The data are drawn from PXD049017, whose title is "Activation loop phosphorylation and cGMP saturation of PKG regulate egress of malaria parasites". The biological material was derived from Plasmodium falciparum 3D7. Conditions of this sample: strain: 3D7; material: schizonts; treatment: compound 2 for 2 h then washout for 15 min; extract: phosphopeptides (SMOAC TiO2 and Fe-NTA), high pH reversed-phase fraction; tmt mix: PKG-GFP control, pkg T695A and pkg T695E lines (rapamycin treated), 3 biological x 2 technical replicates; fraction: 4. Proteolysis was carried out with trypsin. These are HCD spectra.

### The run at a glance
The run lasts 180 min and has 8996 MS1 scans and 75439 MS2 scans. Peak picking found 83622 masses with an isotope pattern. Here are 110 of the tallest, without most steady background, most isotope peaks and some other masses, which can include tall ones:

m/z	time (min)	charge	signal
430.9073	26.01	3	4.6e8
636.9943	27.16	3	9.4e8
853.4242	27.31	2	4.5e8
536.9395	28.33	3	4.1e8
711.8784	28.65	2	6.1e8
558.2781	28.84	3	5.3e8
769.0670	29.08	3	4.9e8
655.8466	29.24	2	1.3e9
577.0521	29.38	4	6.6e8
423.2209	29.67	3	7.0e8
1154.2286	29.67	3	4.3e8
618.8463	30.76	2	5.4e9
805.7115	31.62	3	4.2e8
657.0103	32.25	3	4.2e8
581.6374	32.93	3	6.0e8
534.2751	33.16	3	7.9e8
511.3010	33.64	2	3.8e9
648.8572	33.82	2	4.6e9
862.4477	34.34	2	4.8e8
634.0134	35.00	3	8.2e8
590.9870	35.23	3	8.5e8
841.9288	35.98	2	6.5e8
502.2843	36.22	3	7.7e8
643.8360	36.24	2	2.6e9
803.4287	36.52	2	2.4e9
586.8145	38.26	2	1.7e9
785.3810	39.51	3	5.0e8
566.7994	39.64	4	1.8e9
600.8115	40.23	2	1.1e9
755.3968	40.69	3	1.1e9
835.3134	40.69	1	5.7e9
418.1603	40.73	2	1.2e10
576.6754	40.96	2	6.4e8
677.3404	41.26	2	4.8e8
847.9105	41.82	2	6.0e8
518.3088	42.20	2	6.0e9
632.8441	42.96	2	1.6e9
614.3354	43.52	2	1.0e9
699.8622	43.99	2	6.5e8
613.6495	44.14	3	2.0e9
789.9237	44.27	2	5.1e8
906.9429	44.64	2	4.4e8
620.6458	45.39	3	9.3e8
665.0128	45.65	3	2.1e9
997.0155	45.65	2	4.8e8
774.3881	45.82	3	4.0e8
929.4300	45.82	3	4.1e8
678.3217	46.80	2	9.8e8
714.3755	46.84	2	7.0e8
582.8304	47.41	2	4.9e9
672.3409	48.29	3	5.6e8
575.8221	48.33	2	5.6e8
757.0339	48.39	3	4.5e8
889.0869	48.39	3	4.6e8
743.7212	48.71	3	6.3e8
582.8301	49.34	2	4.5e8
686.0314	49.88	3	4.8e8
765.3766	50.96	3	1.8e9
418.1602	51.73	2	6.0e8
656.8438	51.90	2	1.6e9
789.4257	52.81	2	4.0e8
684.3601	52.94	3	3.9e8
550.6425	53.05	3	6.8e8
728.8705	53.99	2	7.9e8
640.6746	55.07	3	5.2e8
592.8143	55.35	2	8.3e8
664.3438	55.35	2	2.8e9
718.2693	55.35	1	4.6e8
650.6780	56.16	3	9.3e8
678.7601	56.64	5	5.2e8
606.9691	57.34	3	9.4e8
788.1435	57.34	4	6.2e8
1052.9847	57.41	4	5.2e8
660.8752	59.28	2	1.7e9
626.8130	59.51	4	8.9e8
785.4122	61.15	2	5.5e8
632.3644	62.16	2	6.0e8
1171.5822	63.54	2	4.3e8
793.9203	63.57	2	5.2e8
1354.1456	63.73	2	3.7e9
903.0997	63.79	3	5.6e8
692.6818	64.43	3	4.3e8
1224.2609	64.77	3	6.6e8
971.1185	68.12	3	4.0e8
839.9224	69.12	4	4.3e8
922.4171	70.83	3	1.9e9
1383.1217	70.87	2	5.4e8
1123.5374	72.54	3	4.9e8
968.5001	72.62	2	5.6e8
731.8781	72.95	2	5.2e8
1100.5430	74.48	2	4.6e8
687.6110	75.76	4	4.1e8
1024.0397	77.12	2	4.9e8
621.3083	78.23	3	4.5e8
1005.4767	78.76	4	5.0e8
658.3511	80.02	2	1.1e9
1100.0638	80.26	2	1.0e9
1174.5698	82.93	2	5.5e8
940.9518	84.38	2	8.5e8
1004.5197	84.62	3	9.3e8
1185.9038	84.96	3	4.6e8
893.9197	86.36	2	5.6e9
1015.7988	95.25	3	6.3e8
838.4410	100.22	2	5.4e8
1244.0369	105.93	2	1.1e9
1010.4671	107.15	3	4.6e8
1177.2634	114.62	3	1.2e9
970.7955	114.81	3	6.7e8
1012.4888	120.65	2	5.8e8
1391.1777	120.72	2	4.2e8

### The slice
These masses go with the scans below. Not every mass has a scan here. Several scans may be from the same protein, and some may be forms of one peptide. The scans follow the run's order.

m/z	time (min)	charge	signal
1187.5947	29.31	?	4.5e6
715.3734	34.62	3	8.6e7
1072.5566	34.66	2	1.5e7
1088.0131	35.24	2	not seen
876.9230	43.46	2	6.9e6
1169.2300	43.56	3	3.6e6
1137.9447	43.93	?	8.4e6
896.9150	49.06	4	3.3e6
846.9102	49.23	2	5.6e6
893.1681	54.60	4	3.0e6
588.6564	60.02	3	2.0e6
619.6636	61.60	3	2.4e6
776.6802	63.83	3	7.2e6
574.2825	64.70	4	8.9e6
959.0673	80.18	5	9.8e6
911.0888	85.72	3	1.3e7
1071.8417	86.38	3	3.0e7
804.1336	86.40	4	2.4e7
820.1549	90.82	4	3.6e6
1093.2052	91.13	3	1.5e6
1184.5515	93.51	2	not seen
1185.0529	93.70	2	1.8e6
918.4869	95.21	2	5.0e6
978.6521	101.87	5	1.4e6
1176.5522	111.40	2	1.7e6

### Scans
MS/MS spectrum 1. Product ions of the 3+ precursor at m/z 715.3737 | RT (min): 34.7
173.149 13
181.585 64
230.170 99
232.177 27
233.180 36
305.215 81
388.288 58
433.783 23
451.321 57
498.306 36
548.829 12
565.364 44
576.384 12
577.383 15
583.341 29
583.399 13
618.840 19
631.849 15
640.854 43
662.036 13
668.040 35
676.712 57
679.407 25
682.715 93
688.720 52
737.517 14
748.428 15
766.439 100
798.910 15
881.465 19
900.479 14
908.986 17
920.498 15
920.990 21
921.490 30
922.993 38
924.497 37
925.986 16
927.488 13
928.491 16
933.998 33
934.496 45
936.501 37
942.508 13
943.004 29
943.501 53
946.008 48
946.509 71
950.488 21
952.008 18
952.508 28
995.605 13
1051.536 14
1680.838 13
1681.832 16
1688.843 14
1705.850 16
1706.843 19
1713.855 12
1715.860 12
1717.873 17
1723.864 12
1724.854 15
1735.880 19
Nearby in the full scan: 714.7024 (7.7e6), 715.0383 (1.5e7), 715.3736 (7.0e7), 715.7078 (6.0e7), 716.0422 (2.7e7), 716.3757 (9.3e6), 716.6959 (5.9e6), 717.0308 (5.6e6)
Peaks accounted for:
451.321 y1+
565.364 y2+
679.407 y3+
766.439 y4+
881.465 y5+
737.517 b1+
433.783 b2++
995.605 b3+
498.306 b3++
548.829 b4++
748.428 y4-H2O+
950.488 y6-H3PO4+
1051.536 y7-H3PO4+
583.341 b5-H3PO4++
640.854 b6-H3PO4++
682.715 precursor-H3PO4+++
305.215 tag ion
Candidate sequences: {"(tmtpro)-K(tmtpro)EETS(ph)DSNNK(tmtpro)": "99%"}
Protein: Zinc finger protein, putative (PF3D7_0308100, O77322)

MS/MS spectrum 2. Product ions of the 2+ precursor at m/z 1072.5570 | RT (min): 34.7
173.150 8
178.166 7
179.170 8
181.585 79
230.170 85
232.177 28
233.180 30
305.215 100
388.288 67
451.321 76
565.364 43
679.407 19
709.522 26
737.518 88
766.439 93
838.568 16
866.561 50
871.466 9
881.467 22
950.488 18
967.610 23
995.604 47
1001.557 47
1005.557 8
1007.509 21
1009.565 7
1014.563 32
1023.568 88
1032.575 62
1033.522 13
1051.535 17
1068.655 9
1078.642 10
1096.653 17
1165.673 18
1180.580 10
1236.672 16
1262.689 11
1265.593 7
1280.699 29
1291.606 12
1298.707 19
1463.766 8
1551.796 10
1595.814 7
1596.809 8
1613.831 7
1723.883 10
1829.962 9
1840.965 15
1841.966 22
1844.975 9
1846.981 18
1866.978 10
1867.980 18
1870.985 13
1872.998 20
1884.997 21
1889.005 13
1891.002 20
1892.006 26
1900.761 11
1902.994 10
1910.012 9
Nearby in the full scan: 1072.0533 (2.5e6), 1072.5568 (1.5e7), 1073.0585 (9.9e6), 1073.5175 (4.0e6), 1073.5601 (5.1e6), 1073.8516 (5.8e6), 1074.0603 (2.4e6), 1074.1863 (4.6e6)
The same neutral mass as scan 1, in a different charge state and at about the same time. The peaks in common include scan 1's b1+, b3+, y1+, y2+, y3+, y4+ and y5+.
Peaks accounted for:
451.321 y1+
565.364 y2+
679.407 y3+
766.439 y4+
881.467 y5+
737.518 b1+
866.561 b2+
995.604 b3+
1096.653 b4+
950.488 y6-H3PO4+
1051.535 y7-H3PO4+
1180.580 y8-H3PO4+
1078.642 b4-H2O+
1165.673 b5-H3PO4+
1280.699 b6-H3PO4+
1595.814 b9-H3PO4+
709.522 a1+
838.568 a2+
967.610 a3+
1068.655 a4+
1023.568 precursor-H3PO4++
305.215 tag ion
1596.809 b9-H3PO4+ isotope
Candidate sequences: {"(tmtpro)-K(tmtpro)EETS(ph)DSNNK(tmtpro)": "99%"}
Protein: Zinc finger protein, putative (PF3D7_0308100, O77322)

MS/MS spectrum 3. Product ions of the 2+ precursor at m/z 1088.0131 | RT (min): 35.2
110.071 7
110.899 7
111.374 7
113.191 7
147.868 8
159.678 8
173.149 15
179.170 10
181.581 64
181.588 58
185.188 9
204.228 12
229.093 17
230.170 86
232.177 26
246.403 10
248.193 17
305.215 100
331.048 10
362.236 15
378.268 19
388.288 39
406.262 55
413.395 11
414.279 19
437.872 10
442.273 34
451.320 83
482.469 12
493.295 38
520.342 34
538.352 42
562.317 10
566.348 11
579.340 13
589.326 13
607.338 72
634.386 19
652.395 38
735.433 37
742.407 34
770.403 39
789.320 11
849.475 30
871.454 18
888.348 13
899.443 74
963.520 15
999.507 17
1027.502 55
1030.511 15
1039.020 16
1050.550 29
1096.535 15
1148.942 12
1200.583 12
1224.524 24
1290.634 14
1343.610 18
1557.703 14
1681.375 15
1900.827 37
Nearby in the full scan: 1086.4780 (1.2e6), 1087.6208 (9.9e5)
Peaks accounted for:
451.320 y1+
538.352 y2+
652.395 y3+
406.262 b1+
493.295 b2+
607.338 b3+
770.403 b4+
899.443 b5+
1027.502 b6+
520.342 y2-H2O+
634.386 y3-H2O+
735.433 y4-H3PO4+
849.475 y5-H3PO4+
963.520 y6-H3PO4+
1050.550 y7-H3PO4+
589.326 b3-H2O+
378.268 a1+
579.340 a3+
742.407 a4+
871.454 a5+
999.507 a6+
1039.020 precursor-H3PO4++
229.093 int. NN
305.215 tag ion
Candidate sequences: {"(tmtpro)-TSNYEQSNNT(ph)NSK(tmtpro)": "85%", "(tmtpro)-TSNYEQSNNTNS(ph)K(tmtpro)": "10%"}
Protein: Zinc finger protein, putative (PF3D7_0308100, O77322)

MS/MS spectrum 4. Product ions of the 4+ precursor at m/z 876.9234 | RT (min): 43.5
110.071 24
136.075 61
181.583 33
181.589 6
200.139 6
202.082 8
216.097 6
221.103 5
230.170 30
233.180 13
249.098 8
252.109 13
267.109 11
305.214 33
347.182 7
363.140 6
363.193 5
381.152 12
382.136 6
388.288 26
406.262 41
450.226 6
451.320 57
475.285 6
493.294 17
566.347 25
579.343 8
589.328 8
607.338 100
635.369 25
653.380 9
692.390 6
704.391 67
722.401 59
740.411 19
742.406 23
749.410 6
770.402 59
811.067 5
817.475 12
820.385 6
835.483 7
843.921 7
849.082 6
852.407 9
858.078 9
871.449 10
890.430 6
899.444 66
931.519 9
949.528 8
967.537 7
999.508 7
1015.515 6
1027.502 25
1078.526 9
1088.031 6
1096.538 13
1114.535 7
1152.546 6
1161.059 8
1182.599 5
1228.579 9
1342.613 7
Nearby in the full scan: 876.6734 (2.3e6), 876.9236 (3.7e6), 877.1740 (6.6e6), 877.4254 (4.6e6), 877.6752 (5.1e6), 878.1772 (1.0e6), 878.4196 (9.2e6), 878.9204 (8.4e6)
Compared with scan 3, this peptide measures about 1329.65 Da heavier. The peaks in common include scan 3's b1+, b2+, b3+, b4+, b5+, b6+ and y1+.
Peaks accounted for:
451.320 y1+
566.347 y2+
653.380 y3+
820.385 y4+
406.262 b1+
493.294 b2+
607.338 b3+
770.402 b4+
899.444 b5+
1027.502 b6+
1114.535 b7+
1228.579 b8+
1342.613 b9+
1096.538 b14++
1161.059 b15++
858.078 b17+++
635.369 y3-H2O+
722.401 y4-H3PO4+
835.483 y5-H3PO4+
949.528 y6-H3PO4+
475.285 b2-H2O+
589.328 b3-H2O+
1088.031 b14-NH3++
1152.546 b15-NH3++
579.343 a3+
742.406 a4+
871.449 a5+
999.508 a6+
202.082 int. SN
216.097 int. QS
249.098 int. EH-H2O
252.109 int. HN
267.109 int. EH
363.140 int. EHN-H2O
381.152 int. EHN
382.136 int. DEH
749.410 int. NSK(tmtpro)D
110.071 Imm-H
136.075 Imm-Y
305.214 tag ion
Candidate sequences: {"(tmtpro)-TSNYEQSNNTNSK(tmtpro)DEHNIS(ph)SDK(tmtpro)": "60%", "(tmtpro)-TSNYEQSNNTNSK(tmtpro)DEHNISS(ph)DK(tmtpro)": "35%"}
Protein: Zinc finger protein, putative (PF3D7_0308100, O77322)

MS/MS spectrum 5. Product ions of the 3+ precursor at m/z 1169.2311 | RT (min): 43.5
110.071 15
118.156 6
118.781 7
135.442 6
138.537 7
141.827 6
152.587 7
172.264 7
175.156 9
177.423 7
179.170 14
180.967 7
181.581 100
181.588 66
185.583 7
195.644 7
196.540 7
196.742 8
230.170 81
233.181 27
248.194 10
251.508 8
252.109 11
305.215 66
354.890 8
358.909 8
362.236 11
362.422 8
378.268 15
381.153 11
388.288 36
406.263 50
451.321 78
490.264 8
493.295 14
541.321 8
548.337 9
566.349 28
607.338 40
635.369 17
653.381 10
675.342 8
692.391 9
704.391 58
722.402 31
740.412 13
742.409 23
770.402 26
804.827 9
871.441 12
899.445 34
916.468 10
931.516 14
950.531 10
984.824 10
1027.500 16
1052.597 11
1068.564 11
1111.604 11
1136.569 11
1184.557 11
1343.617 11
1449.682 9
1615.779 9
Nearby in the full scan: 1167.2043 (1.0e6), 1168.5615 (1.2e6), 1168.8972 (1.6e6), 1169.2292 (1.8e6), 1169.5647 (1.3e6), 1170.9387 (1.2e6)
Peaks accounted for:
451.321 y1+
566.349 y2+
653.381 y3+
740.412 y4+
1449.682 y19++
406.263 b1+
493.295 b2+
607.338 b3+
770.402 b4+
899.445 b5+
1027.500 b6+
548.337 y2-H2O+
635.369 y3-H2O+
722.402 y4-H2O+
378.268 a1+
742.409 a4+
381.153 int. EHN
110.071 Imm-H
305.215 tag ion
Candidate sequences: {"(tmtpro)-TSNYEQS(ph)NNTNSK(tmtpro)DEHNISSDK(tmtpro) via the M+1 peak": "55%", "(tmtpro)-TSNYEQSNNTNS(ph)K(tmtpro)DEHNISSDK(tmtpro) via the M+1 peak": "10%", "(tmtpro)-TSNYEQSNNT(ph)NSK(tmtpro)DEHNISSDK(tmtpro) via the M+1 peak": "10%", "(tmtpro)-TSNYEQSNNTNSK(tmtpro)DEHNIS(ph)SDK(tmtpro) via the M+1 peak": "5%"}
Protein: Zinc finger protein, putative (PF3D7_0308100, O77322)

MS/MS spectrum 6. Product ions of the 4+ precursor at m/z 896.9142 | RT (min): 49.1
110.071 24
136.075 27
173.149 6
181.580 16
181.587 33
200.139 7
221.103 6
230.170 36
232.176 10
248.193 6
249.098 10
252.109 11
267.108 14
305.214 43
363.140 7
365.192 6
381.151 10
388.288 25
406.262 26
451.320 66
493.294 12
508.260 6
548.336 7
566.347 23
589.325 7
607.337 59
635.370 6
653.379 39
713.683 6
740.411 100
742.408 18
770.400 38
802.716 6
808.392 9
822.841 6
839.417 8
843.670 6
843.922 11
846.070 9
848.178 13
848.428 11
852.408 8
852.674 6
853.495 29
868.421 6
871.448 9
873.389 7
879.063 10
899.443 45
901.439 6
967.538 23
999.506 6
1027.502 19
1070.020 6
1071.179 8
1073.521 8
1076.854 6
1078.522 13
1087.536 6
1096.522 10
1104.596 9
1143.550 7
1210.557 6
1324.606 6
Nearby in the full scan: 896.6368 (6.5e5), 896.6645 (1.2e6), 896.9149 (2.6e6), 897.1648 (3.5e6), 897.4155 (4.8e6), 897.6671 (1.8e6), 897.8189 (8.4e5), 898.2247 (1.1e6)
Compared with scan 3, the neutral mass is about 1409.62 Da heavier. The peaks in common include that scan's b1+, b2+, b3+, b4+, b5+, b6+ and y1+.
Peaks accounted for:
451.320 y1+
566.347 y2+
653.379 y3+
740.411 y4+
853.495 y5+
967.538 y6+
1104.596 y7+
406.262 b1+
493.294 b2+
607.337 b3+
770.400 b4+
899.443 b5+
1027.502 b6+
548.336 y2-H2O+
635.370 y3-H2O+
1073.521 y13-NH3++
589.325 b3-H2O+
1096.522 b7-H3PO4+
1210.557 b8-H3PO4+
1324.606 b9-H3PO4+
742.408 a4+
871.448 a5+
999.506 a6+
249.098 int. EH-H2O
252.109 int. HN
267.108 int. EH
363.140 int. EHN-H2O
365.192 int. HNI
381.151 int. EHN
110.071 Imm-H
136.075 Imm-Y
305.214 tag ion
Candidate sequences: {"(tmtpro)-TSNYEQS(ph)NNTNS(ph)K(tmtpro)DEHNISSDK(tmtpro)": "55%", "(tmtpro)-TSNYEQS(ph)NNT(ph)NSK(tmtpro)DEHNISSDK(tmtpro)": "30%", "(tmtpro)-TSNYEQSNNT(ph)NS(ph)K(tmtpro)DEHNISSDK(tmtpro)": "10%"}
Protein: Zinc finger protein, putative (PF3D7_0308100, O77322)

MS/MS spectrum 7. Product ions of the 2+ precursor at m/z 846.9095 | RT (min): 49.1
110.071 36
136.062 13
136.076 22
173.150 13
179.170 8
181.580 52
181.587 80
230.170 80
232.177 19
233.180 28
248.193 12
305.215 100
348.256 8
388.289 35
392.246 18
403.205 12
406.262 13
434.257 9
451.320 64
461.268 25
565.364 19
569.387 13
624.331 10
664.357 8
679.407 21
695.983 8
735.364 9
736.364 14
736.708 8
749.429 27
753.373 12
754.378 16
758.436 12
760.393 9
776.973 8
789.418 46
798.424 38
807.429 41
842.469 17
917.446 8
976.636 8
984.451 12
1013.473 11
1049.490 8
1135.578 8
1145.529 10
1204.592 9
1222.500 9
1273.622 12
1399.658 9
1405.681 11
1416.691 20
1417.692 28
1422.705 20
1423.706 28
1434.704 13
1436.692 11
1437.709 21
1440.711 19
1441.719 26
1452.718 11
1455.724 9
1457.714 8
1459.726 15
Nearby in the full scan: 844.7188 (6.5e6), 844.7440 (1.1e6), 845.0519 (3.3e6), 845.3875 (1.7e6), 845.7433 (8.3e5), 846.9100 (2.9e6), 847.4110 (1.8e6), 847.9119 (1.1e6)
Peaks accounted for:
451.320 y1+
565.364 y2+
679.407 y3+
842.469 y4+
392.246 b1+
461.268 b2-H3PO4+
624.331 b3-H3PO4+
753.373 b4-H3PO4+
136.076 Imm-Y
305.215 tag ion
Candidate sequences: {"(tmtpro)-SS(ph)YEYNNK(tmtpro)": "98%"}
Protein: Zinc finger protein, putative (PF3D7_0308100, O77322)

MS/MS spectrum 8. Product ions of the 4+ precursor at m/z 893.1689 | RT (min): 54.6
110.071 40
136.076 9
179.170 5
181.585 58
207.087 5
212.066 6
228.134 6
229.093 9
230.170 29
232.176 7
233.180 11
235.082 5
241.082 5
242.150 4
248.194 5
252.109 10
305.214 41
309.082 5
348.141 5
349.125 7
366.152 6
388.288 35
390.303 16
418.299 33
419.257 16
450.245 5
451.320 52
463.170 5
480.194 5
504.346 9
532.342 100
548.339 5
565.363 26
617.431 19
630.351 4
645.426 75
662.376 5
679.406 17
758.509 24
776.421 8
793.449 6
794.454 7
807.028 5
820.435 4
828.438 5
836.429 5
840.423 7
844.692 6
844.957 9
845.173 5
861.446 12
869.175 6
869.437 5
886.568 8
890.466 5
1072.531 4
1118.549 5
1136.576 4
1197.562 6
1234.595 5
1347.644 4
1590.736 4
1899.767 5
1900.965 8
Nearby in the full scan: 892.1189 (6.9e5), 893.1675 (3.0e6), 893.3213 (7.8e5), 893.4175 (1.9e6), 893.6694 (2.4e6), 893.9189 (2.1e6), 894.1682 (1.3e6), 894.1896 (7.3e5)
Peaks accounted for:
451.320 y1+
565.363 y2+
679.406 y3+
793.449 y4+
418.299 b1+
532.342 b2+
645.426 b3+
758.509 b4+
886.568 b5+
1590.736 b11+
548.339 y2-NH3+
662.376 y3-NH3+
776.421 y4-NH3+
890.466 y5-NH3+
1118.549 y7-NH3+
390.303 a1+
504.346 a2+
617.431 a3+
228.134 int. NI
229.093 int. NN
242.150 int. LQ
252.109 int. NH
366.152 int. NHN
480.194 int. NHNN
110.071 Imm-H
305.214 tag ion
Candidate sequences: {"(tmtpro)-INILQEDDDDDNHNNNHNNNNNNNK(tmtpro)": "90%"}
Protein: Zinc finger protein, putative (PF3D7_0308100, O77322)

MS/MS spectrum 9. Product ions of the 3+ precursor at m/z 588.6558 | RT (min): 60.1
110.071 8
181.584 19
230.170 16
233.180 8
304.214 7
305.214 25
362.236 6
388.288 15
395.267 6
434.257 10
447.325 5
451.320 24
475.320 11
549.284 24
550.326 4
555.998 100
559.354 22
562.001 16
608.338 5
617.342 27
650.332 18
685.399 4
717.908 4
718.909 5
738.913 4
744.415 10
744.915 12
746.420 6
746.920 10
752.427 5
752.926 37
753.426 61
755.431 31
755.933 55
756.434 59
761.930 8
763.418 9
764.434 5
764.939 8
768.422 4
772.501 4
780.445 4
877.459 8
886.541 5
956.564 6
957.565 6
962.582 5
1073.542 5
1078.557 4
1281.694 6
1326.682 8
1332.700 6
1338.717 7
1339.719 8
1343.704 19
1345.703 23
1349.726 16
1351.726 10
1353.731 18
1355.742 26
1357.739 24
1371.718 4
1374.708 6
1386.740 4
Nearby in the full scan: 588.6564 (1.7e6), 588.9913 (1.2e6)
Peaks accounted for:
451.320 y1+
304.214 y2++
608.338 y7++
434.257 b1+
549.284 b2+
650.332 b3+
763.418 b4+
877.459 b5+
395.267 y4-H3PO4++
559.354 y7-H3PO4++
555.998 precursor-H3PO4+++
305.214 tag ion
Candidate sequences: {"(tmtpro)-EDTLNLS(ph)RK(tmtpro)": "99%"}
Protein: Zinc finger protein, putative (PF3D7_0308100, O77322)

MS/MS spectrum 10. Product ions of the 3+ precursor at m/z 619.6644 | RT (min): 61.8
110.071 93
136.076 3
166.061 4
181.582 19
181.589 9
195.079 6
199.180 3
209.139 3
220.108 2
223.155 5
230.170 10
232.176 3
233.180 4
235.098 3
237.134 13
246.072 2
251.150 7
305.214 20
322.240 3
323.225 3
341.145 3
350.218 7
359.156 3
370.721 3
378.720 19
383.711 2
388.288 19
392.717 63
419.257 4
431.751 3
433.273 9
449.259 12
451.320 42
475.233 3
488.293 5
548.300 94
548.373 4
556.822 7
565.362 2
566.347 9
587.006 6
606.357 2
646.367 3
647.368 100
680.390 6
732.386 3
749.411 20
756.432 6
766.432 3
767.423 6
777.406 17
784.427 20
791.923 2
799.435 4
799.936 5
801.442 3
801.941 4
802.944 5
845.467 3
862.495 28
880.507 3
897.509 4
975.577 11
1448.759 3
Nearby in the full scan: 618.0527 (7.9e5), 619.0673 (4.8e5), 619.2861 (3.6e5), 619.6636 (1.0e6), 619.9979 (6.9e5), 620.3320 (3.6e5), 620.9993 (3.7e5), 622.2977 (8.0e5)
Peaks accounted for:
451.320 y1+
566.347 y2+
680.390 y3+
433.273 b1+
548.300 b2+
647.368 b3+
784.427 b4+
392.717 b4++
897.509 b5+
449.259 b5++
749.411 y4-H3PO4+
862.495 y5-H3PO4+
431.751 y5-H3PO4++
975.577 y6-H3PO4+
488.293 y6-H3PO4++
556.822 y7-H3PO4++
606.357 y8-H3PO4++
383.711 b4-H2O++
756.432 a4+
587.006 precursor-H3PO4+++
209.139 int. VH-CO
223.155 int. HL-CO
237.134 int. VH
251.150 int. HL
350.218 int. VHL
110.071 Imm-H
305.214 tag ion
Candidate sequences: {"(tmtpro)-QDVHLIS(ph)NDK(tmtpro)": "99%"}
Protein: Zinc finger protein, putative (PF3D7_0308100, O77322)

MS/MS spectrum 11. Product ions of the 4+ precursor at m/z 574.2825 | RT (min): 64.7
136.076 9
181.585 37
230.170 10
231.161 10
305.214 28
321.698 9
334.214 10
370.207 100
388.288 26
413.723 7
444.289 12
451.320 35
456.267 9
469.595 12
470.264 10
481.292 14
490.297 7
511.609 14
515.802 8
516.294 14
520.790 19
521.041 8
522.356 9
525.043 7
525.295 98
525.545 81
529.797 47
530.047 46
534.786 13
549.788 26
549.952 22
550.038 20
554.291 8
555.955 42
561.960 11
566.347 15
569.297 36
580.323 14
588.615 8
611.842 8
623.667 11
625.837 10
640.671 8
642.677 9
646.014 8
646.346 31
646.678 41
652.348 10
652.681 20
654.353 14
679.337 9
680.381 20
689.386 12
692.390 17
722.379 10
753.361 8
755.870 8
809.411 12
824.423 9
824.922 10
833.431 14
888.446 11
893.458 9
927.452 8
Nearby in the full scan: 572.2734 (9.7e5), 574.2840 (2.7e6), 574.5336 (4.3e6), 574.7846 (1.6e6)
Peaks accounted for:
451.320 y1+
566.347 y2+
231.161 b1++
370.207 b3++
413.723 b4++
470.264 b5++
534.786 b6++
692.390 y4-H3PO4+
481.292 y6-H3PO4++
722.379 b3-NH3+
809.411 b4-NH3+
569.297 b7-H3PO4++
625.837 b8-H3PO4++
549.788 precursor-H3PO4++++
136.076 Imm-Y
305.214 tag ion
550.038 precursor-H3PO4++++ isotope
Candidate sequences: {"(tmtpro)-RYDSIES(ph)LRGS(ph)DK(tmtpro)": "99%"}
Protein: Zinc finger protein, putative (PF3D7_0308100, O77322)

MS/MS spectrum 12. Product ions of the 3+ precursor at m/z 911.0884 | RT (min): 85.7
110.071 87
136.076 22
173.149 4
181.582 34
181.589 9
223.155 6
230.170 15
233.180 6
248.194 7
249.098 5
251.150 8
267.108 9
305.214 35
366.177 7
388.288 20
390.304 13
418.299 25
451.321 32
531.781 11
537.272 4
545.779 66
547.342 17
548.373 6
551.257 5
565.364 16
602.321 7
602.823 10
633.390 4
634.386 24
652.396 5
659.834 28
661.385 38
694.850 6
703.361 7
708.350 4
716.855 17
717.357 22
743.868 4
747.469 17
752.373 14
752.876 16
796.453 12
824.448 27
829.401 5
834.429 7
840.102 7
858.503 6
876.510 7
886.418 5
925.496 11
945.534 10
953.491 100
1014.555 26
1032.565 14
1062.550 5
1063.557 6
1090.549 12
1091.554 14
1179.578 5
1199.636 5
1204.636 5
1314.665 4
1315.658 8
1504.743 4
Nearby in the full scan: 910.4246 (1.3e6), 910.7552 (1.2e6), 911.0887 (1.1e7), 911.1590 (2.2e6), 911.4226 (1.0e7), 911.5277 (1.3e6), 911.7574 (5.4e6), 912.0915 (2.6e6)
Peaks accounted for:
451.321 y1+
565.364 y2+
418.299 b1+
547.342 b2+
661.385 b3+
824.448 b4+
953.491 b5+
1090.549 b6+
545.779 b6++
602.321 b7++
659.834 b8++
716.855 b9++
752.373 b10++
634.386 y3-H3PO4+
747.469 y4-H3PO4+
876.510 y5-H3PO4+
743.868 b10-NH3++
390.304 a1+
633.390 a3+
796.453 a4+
925.496 a5+
1062.550 a6+
223.155 int. HI-CO
249.098 int. EH-H2O
251.150 int. HI
267.108 int. EH
366.177 int. HID
110.071 Imm-H
136.076 Imm-Y
305.214 tag ion
602.823 b7++ isotope
717.357 b9++ isotope
752.876 b10++ isotope
1063.557 a6+ isotope
1091.554 b6+ isotope
Candidate sequences: {"(tmtpro)-IENYEHIDNASS(ph)EIS(ph)NK(tmtpro)": "65%", "(tmtpro)-IENYEHIDNAS(ph)SEIS(ph)NK(tmtpro)": "30%"}
Protein: Zinc finger protein, putative (PF3D7_0308100, O77322)

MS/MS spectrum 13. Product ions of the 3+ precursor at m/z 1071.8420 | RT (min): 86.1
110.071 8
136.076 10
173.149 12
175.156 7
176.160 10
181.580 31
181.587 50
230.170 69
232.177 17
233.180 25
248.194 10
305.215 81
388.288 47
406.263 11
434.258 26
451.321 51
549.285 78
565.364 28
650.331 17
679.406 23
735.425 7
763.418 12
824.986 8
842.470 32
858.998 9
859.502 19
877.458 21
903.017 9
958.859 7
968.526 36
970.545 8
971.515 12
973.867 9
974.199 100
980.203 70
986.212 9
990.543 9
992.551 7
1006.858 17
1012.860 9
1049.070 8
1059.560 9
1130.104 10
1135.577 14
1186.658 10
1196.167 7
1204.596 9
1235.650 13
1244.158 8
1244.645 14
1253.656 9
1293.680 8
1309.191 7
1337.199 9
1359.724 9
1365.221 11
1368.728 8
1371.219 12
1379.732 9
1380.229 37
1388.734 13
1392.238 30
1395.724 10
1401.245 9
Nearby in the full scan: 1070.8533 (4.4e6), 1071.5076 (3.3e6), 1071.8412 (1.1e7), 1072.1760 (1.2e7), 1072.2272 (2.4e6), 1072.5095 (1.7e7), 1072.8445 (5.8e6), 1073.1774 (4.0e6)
Peaks accounted for:
451.321 y1+
565.364 y2+
679.406 y3+
842.470 y4+
971.515 y5+
434.258 b1+
549.285 b2+
650.331 b3+
763.418 b4+
877.458 b5+
990.543 b6+
1059.560 b7-H3PO4+
406.263 a1+
735.425 a4+
136.076 Imm-Y
305.215 tag ion
Candidate sequences: {"(tmtpro)-EDTLNLS(ph)RK(tmtpro)S(ph)S(ph)YEYNNK(tmtpro)": "40%", "(tmtpro)-EDTLNLS(ph)RK(tmtpro)SS(ph)Y(ph)EYNNK(tmtpro)": "20%", "(tmtpro)-EDTLNLS(ph)RK(tmtpro)S(ph)SY(ph)EYNNK(tmtpro)": "20%", "(tmtpro)-EDTLNLSRK(tmtpro)S(ph)S(ph)Y(ph)EYNNK(tmtpro)": "15%"}
Protein: Zinc finger protein, putative (PF3D7_0308100, O77322)

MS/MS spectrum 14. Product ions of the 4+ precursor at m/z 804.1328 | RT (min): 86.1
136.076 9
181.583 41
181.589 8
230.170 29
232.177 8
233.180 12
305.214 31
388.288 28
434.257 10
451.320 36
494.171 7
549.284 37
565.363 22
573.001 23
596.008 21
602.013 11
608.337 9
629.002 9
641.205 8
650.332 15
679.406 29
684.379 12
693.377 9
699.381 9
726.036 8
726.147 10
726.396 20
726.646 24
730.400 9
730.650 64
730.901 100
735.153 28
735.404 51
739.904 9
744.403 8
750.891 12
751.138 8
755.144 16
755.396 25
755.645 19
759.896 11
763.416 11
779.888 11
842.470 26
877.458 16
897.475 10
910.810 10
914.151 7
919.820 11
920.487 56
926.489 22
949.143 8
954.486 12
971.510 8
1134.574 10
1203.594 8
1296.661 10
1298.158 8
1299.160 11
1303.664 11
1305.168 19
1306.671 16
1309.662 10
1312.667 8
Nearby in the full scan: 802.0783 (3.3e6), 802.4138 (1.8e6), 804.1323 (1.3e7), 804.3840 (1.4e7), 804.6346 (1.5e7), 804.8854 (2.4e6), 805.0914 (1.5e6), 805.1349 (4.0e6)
Compared with scan 9, the neutral mass is about 1449.56 Da heavier. Recurring here: that scan's b1+, b2+, b3+, b4+, b5+ and y1+.
Peaks accounted for:
451.320 y1+
565.363 y2+
679.406 y3+
842.470 y4+
971.510 y5+
1134.574 y6+
434.257 b1+
549.284 b2+
650.332 b3+
763.416 b4+
877.458 b5+
954.486 y5-NH3+
1203.594 y7-H3PO4+
608.337 b8-H3PO4++
136.076 Imm-Y
305.214 tag ion
Candidate sequences: {"(tmtpro)-EDTLNLS(ph)RK(tmtpro)S(ph)S(ph)YEYNNK(tmtpro)": "95%"}
Protein: Zinc finger protein, putative (PF3D7_0308100, O77322)

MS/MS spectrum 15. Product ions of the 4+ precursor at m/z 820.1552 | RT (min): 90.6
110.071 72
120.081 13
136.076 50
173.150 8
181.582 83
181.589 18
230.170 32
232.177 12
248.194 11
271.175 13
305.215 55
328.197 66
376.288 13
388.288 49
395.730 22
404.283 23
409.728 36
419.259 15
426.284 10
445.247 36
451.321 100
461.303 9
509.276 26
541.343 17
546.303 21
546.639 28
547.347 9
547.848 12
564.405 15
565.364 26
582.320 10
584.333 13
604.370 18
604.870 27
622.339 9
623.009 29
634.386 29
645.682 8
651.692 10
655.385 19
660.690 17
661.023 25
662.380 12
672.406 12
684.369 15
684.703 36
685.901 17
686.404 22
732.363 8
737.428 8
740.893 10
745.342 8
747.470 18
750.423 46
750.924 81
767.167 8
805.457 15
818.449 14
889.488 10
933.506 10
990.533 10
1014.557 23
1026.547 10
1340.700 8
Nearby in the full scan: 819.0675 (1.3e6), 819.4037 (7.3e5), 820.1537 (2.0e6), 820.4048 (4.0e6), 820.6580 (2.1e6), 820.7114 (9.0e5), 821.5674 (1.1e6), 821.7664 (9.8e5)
Peaks accounted for:
451.321 y1+
565.364 y2+
732.363 y3+
419.259 b1+
426.284 b2++
547.347 b4++
604.370 b5++
685.901 b6++
750.423 b7++
546.303 b8+++
622.339 b10+++
634.386 y3-H3PO4+
747.470 y4-H3PO4+
110.071 Imm-H
136.076 Imm-Y
305.215 tag ion
546.639 b8+++ isotope
604.870 b5++ isotope
686.404 b6++ isotope
750.924 b7++ isotope
Candidate sequences: {"(tmtpro)-NK(tmtpro)IENYEHIDNASS(ph)EIS(ph)NK(tmtpro)": "50%", "(tmtpro)-NK(tmtpro)IENYEHIDNAS(ph)SEIS(ph)NK(tmtpro)": "50%"}
Protein: Zinc finger protein, putative (PF3D7_0308100, O77322)

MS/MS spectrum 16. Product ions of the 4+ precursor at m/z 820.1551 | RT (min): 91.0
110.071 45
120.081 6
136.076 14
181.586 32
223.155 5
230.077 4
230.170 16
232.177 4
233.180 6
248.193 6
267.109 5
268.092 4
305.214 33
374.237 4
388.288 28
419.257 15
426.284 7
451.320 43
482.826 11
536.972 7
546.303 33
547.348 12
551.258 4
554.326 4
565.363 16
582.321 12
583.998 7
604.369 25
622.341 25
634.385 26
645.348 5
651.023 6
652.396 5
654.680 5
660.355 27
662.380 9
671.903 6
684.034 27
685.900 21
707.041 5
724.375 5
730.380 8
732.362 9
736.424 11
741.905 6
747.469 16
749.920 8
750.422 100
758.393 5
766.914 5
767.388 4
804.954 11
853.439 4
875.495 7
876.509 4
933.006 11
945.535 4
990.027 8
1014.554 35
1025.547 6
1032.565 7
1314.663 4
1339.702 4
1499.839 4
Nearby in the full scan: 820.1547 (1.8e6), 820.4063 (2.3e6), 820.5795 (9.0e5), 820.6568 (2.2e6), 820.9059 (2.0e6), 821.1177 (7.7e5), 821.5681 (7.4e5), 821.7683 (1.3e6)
Peaks accounted for:
451.320 y1+
565.363 y2+
732.362 y3+
419.257 b1+
426.284 b2++
482.826 b3++
547.348 b4++
604.369 b5++
685.900 b6++
1499.839 b7+
750.422 b7++
546.303 b8+++
875.495 b9++
583.998 b9+++
933.006 b10++
622.341 b10+++
990.027 b11++
660.355 b11+++
1025.547 b12++
684.034 b12+++
634.385 y3-H3PO4+
747.469 y4-H3PO4+
374.237 y4-H3PO4++
876.509 y5-H3PO4+
741.905 b7-NH3++
230.077 int. DN
267.109 int. EH
110.071 Imm-H
136.076 Imm-Y
305.214 tag ion
Candidate sequences: {"(tmtpro)-NK(tmtpro)IENYEHIDNASS(ph)EIS(ph)NK(tmtpro)": "55%", "(tmtpro)-NK(tmtpro)IENYEHIDNAS(ph)SEIS(ph)NK(tmtpro)": "45%"}
Protein: Zinc finger protein, putative (PF3D7_0308100, O77322)

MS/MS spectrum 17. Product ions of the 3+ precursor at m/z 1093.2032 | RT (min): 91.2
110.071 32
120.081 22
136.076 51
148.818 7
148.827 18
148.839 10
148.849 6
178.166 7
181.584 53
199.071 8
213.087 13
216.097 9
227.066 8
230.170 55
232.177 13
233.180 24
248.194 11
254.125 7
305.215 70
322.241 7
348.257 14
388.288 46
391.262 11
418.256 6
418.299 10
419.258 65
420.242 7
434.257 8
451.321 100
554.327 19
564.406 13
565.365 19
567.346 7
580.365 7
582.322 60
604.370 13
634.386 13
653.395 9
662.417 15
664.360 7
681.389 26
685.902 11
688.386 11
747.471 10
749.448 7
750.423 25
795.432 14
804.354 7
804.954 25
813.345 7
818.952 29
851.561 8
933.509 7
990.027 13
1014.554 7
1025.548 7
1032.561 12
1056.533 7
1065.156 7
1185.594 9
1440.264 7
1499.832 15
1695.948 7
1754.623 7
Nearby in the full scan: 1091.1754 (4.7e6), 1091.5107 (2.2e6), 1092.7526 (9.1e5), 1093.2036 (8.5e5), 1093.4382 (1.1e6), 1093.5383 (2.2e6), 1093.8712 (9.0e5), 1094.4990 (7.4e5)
Peaks accounted for:
451.321 y1+
565.365 y2+
419.258 b1+
851.561 b2+
604.370 b5++
685.902 b6++
1499.832 b7+
750.423 b7++
818.952 b8++
990.027 b11++
1025.548 b12++
634.386 y3-H3PO4+
747.471 y4-H3PO4+
391.262 a1+
110.071 Imm-H
136.076 Imm-Y
305.215 tag ion
Candidate sequences: {"(tmtpro)-NK(tmtpro)IENYEHIDNASS(ph)EIS(ph)NK(tmtpro)": "60%", "(tmtpro)-NK(tmtpro)IENYEHIDNAS(ph)SEIS(ph)NK(tmtpro)": "35%"}
Protein: Zinc finger protein, putative (PF3D7_0308100, O77322)

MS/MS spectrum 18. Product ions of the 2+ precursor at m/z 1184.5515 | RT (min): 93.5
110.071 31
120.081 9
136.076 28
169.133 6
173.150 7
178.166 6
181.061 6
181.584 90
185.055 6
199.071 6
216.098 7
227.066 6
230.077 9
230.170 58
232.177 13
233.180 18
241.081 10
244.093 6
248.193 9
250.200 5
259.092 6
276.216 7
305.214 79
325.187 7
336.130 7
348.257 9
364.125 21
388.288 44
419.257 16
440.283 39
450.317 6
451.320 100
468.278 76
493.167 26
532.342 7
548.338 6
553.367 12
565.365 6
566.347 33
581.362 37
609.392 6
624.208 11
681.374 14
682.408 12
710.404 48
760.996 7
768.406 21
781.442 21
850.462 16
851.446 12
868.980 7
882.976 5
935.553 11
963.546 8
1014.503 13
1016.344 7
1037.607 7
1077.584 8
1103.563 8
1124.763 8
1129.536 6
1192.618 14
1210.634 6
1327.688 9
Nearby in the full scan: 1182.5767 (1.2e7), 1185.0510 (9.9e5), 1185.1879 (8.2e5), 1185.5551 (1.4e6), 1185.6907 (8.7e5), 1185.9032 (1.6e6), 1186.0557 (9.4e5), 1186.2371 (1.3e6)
Peaks accounted for:
451.320 y1+
566.347 y2+
681.374 y3+
768.406 y4+
468.278 b1+
581.362 b2+
710.404 b3+
781.442 b4+
548.338 y2-H2O+
851.446 y5-CH4SO+
1014.503 y6-CH4SO+
1129.536 y7-CH4SO+
850.462 b5-H3PO4+
963.546 b6-H3PO4+
1077.584 b7-H3PO4+
1192.618 b8-H3PO4+
440.283 a1+
553.367 a2+
682.408 a3+
230.077 int. ND
136.076 Imm-Y
305.214 tag ion
Candidate sequences: {"(tmtpro)-YLEAS(ph)INDYM(ox)SDDK(tmtpro)": "95%"}
Protein: Zinc finger protein, putative (PF3D7_0308100, O77322)

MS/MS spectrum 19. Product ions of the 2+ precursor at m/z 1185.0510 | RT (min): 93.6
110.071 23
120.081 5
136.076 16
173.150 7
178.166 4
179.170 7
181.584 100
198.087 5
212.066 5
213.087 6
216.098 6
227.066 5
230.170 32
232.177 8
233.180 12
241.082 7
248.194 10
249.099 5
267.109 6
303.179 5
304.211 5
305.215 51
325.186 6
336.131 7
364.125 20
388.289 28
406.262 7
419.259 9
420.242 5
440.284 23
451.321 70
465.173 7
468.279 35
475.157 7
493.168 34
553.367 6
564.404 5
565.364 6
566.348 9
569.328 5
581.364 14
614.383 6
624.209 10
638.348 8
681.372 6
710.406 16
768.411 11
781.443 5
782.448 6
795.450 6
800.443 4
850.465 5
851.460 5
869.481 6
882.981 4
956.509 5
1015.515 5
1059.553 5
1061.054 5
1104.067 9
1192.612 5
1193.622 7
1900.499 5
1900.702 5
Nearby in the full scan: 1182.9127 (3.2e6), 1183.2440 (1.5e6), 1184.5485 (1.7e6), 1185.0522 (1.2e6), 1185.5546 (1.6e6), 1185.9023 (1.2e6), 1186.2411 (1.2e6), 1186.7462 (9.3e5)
Peaks accounted for:
451.321 y1+
566.348 y2+
681.372 y3+
768.411 y4+
468.279 b1+
581.364 b2+
710.406 b3+
781.443 b4+
850.465 b5-H3PO4+
1192.612 b8-H3PO4+
440.284 a1+
553.367 a2+
136.076 Imm-Y
305.215 tag ion
782.448 b4+ isotope
1193.622 b8-H3PO4+ isotope
Candidate sequences: {"(tmtpro)-YLEAS(ph)INDYM(ox)SDDK(tmtpro) via the M+1 peak": "90%"}
Protein: Zinc finger protein, putative (PF3D7_0308100, O77322)

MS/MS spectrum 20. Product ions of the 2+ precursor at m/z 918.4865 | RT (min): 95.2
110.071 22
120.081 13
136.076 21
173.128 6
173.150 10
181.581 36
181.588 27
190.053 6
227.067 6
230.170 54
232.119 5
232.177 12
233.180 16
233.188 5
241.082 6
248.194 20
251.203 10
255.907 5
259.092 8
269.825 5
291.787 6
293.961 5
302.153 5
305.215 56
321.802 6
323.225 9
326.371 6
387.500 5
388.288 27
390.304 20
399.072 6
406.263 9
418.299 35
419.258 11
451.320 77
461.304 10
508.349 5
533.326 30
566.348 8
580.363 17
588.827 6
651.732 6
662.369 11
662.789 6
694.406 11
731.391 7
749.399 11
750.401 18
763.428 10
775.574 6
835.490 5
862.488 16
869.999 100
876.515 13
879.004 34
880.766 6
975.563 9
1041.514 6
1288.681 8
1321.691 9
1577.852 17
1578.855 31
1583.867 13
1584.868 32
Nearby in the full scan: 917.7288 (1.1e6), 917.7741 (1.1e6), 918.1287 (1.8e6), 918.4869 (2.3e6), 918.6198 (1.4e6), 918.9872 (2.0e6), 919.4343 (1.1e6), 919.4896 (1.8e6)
Peaks accounted for:
451.320 y1+
580.363 y2+
694.406 y3+
418.299 b1+
533.326 b2+
662.369 b3+
749.399 b4+
862.488 b5+
975.563 b6+
763.428 y4-H3PO4+
876.515 y5-H3PO4+
731.391 b4-H2O+
390.304 a1+
305.215 tag ion
Candidate sequences: {"(tmtpro)-IDESLLS(ph)NEK(tmtpro)": "99%"}
Protein: Zinc finger protein, putative (PF3D7_0308100, O77322)

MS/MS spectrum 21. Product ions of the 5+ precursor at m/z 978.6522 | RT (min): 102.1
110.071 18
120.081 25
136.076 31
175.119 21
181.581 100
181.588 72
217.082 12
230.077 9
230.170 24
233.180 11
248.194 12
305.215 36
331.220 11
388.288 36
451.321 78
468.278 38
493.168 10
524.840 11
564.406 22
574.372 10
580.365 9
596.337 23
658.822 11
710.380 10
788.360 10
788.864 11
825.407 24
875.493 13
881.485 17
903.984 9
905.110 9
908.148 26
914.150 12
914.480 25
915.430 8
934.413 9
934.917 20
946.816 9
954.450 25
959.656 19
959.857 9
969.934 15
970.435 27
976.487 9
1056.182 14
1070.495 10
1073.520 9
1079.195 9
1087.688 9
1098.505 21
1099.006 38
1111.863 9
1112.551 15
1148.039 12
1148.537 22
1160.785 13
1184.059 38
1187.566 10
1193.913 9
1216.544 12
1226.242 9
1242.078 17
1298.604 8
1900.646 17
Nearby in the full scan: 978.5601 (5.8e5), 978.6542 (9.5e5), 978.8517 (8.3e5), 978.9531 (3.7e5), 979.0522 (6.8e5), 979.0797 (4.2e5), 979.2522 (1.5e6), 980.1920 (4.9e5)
Peaks accounted for:
175.119 y1+
331.220 y2+
1187.566 y9+
788.360 y12++
934.413 y14++
969.934 y15++
1098.505 y18++
468.278 b1+
596.337 b2+
710.380 b3+
825.407 b4+
954.450 b5+
1216.544 b7+
1148.039 b13++
1298.604 y10-NH3+
110.071 Imm-H
120.081 Imm-F
136.076 Imm-Y
305.215 tag ion
788.864 y12++ isotope
934.917 y14++ isotope
970.435 y15++ isotope
1099.006 y18++ isotope
1148.537 b13++ isotope
Candidate sequences: {"(tmtpro)-YQNDEFDENVS(ph)HK(tmtpro)NDAVGSIAYEMEQNEINEQERR": "90%"}
Protein: Zinc finger protein, putative (PF3D7_0308100, O77322)

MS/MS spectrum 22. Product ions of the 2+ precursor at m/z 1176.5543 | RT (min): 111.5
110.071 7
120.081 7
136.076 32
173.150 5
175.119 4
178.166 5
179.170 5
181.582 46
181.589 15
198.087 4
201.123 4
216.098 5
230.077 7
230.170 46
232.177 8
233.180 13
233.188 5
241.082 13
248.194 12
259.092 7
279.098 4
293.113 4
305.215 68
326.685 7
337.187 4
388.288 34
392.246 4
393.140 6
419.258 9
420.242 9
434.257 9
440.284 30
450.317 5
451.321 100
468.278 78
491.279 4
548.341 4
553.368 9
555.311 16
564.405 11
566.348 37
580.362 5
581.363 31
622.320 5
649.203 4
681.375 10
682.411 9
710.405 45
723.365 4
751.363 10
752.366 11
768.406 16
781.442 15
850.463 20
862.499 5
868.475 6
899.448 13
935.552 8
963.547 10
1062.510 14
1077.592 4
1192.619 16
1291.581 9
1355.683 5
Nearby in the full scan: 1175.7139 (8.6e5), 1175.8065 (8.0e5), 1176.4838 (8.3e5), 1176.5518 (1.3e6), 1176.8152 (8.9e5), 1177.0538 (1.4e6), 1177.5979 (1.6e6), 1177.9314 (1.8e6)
Relative to scan 18, this peptide measures about 15.99 Da lighter. The peaks in common include scan 18's b1+, b2+, b3+, b4+, y1+, y2+, y3+ and y4+.
Peaks accounted for:
451.321 y1+
566.348 y2+
681.375 y3+
768.406 y4+
899.448 y5+
1062.510 y6+
1291.581 y8+
468.278 b1+
581.363 b2+
710.405 b3+
781.442 b4+
548.341 y2-H2O+
850.463 b5-H3PO4+
963.547 b6-H3PO4+
1077.592 b7-H3PO4+
1192.619 b8-H3PO4+
1355.683 b9-H3PO4+
440.284 a1+
553.368 a2+
682.411 a3+
230.077 int. ND
279.098 int. DY
393.140 int. NDY
136.076 Imm-Y
305.215 tag ion
Candidate sequences: {"(tmtpro)-YLEAS(ph)INDYMSDDK(tmtpro)": "99%"}
Protein: Zinc finger protein, putative (PF3D7_0308100, O77322)

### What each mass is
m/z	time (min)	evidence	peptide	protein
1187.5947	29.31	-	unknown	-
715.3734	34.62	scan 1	(tmtpro)-K(tmtpro)EETS(ph)DSNNK(tmtpro)	Zinc finger protein, putative (O77322)
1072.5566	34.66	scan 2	(tmtpro)-K(tmtpro)EETS(ph)DSNNK(tmtpro)	Zinc finger protein, putative (O77322)
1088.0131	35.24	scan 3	(tmtpro)-TSNYEQSNNT(ph)NSK(tmtpro) (site uncertain)	Zinc finger protein, putative (O77322)
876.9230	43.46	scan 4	(tmtpro)-TSNYEQSNNTNSK(tmtpro)DEHNIS(ph)SDK(tmtpro) (site uncertain)	Zinc finger protein, putative (O77322)
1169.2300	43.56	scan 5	(tmtpro)-TSNYEQS(ph)NNTNSK(tmtpro)DEHNISSDK(tmtpro) via the M+1 peak (site uncertain)	Zinc finger protein, putative (O77322)
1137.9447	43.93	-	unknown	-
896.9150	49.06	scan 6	(tmtpro)-TSNYEQS(ph)NNTNS(ph)K(tmtpro)DEHNISSDK(tmtpro) (site uncertain)	Zinc finger protein, putative (O77322)
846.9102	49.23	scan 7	(tmtpro)-SS(ph)YEYNNK(tmtpro)	Zinc finger protein, putative (O77322)
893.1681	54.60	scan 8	(tmtpro)-INILQEDDDDDNHNNNHNNNNNNNK(tmtpro)	Zinc finger protein, putative (O77322)
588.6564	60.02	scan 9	(tmtpro)-EDTLNLS(ph)RK(tmtpro)	Zinc finger protein, putative (O77322)
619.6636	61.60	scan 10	(tmtpro)-QDVHLIS(ph)NDK(tmtpro)	Zinc finger protein, putative (O77322)
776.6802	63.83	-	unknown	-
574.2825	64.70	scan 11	(tmtpro)-RYDSIES(ph)LRGS(ph)DK(tmtpro)	Zinc finger protein, putative (O77322)
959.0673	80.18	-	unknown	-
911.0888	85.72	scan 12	(tmtpro)-IENYEHIDNASS(ph)EIS(ph)NK(tmtpro) (site uncertain)	Zinc finger protein, putative (O77322)
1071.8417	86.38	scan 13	(tmtpro)-EDTLNLS(ph)RK(tmtpro)S(ph)S(ph)YEYNNK(tmtpro) (site uncertain)	Zinc finger protein, putative (O77322)
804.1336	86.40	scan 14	(tmtpro)-EDTLNLS(ph)RK(tmtpro)S(ph)S(ph)YEYNNK(tmtpro)	Zinc finger protein, putative (O77322)
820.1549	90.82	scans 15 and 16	(tmtpro)-NK(tmtpro)IENYEHIDNASS(ph)EIS(ph)NK(tmtpro) (site uncertain)	Zinc finger protein, putative (O77322)
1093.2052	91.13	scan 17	(tmtpro)-NK(tmtpro)IENYEHIDNASS(ph)EIS(ph)NK(tmtpro) (site uncertain)	Zinc finger protein, putative (O77322)
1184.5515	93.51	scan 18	(tmtpro)-YLEAS(ph)INDYM(ox)SDDK(tmtpro)	Zinc finger protein, putative (O77322)
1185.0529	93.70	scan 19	(tmtpro)-YLEAS(ph)INDYM(ox)SDDK(tmtpro) via the M+1 peak	Zinc finger protein, putative (O77322)
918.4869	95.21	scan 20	(tmtpro)-IDESLLS(ph)NEK(tmtpro)	Zinc finger protein, putative (O77322)
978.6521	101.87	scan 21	(tmtpro)-YQNDEFDENVS(ph)HK(tmtpro)NDAVGSIAYEMEQNEINEQERR	Zinc finger protein, putative (O77322)
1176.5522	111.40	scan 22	(tmtpro)-YLEAS(ph)INDYMSDDK(tmtpro)	Zinc finger protein, putative (O77322)

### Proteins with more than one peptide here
- Scans 1, 2, 3, 4, 5, 6, 7, 8, 9, 10, 11, 12, 13, 14, 15, 16, 17, 18, 19, 20, 21 and 22: 14 peptides of Zinc finger protein, putative (PF3D7_0308100, O77322). These scans cover residues 390-399, 647-656, 720-754, 768-786, 935-948, 952-964, 1049-1070, 1074-1090, 1408-1432 and 1480-1489 of its 1711 residues.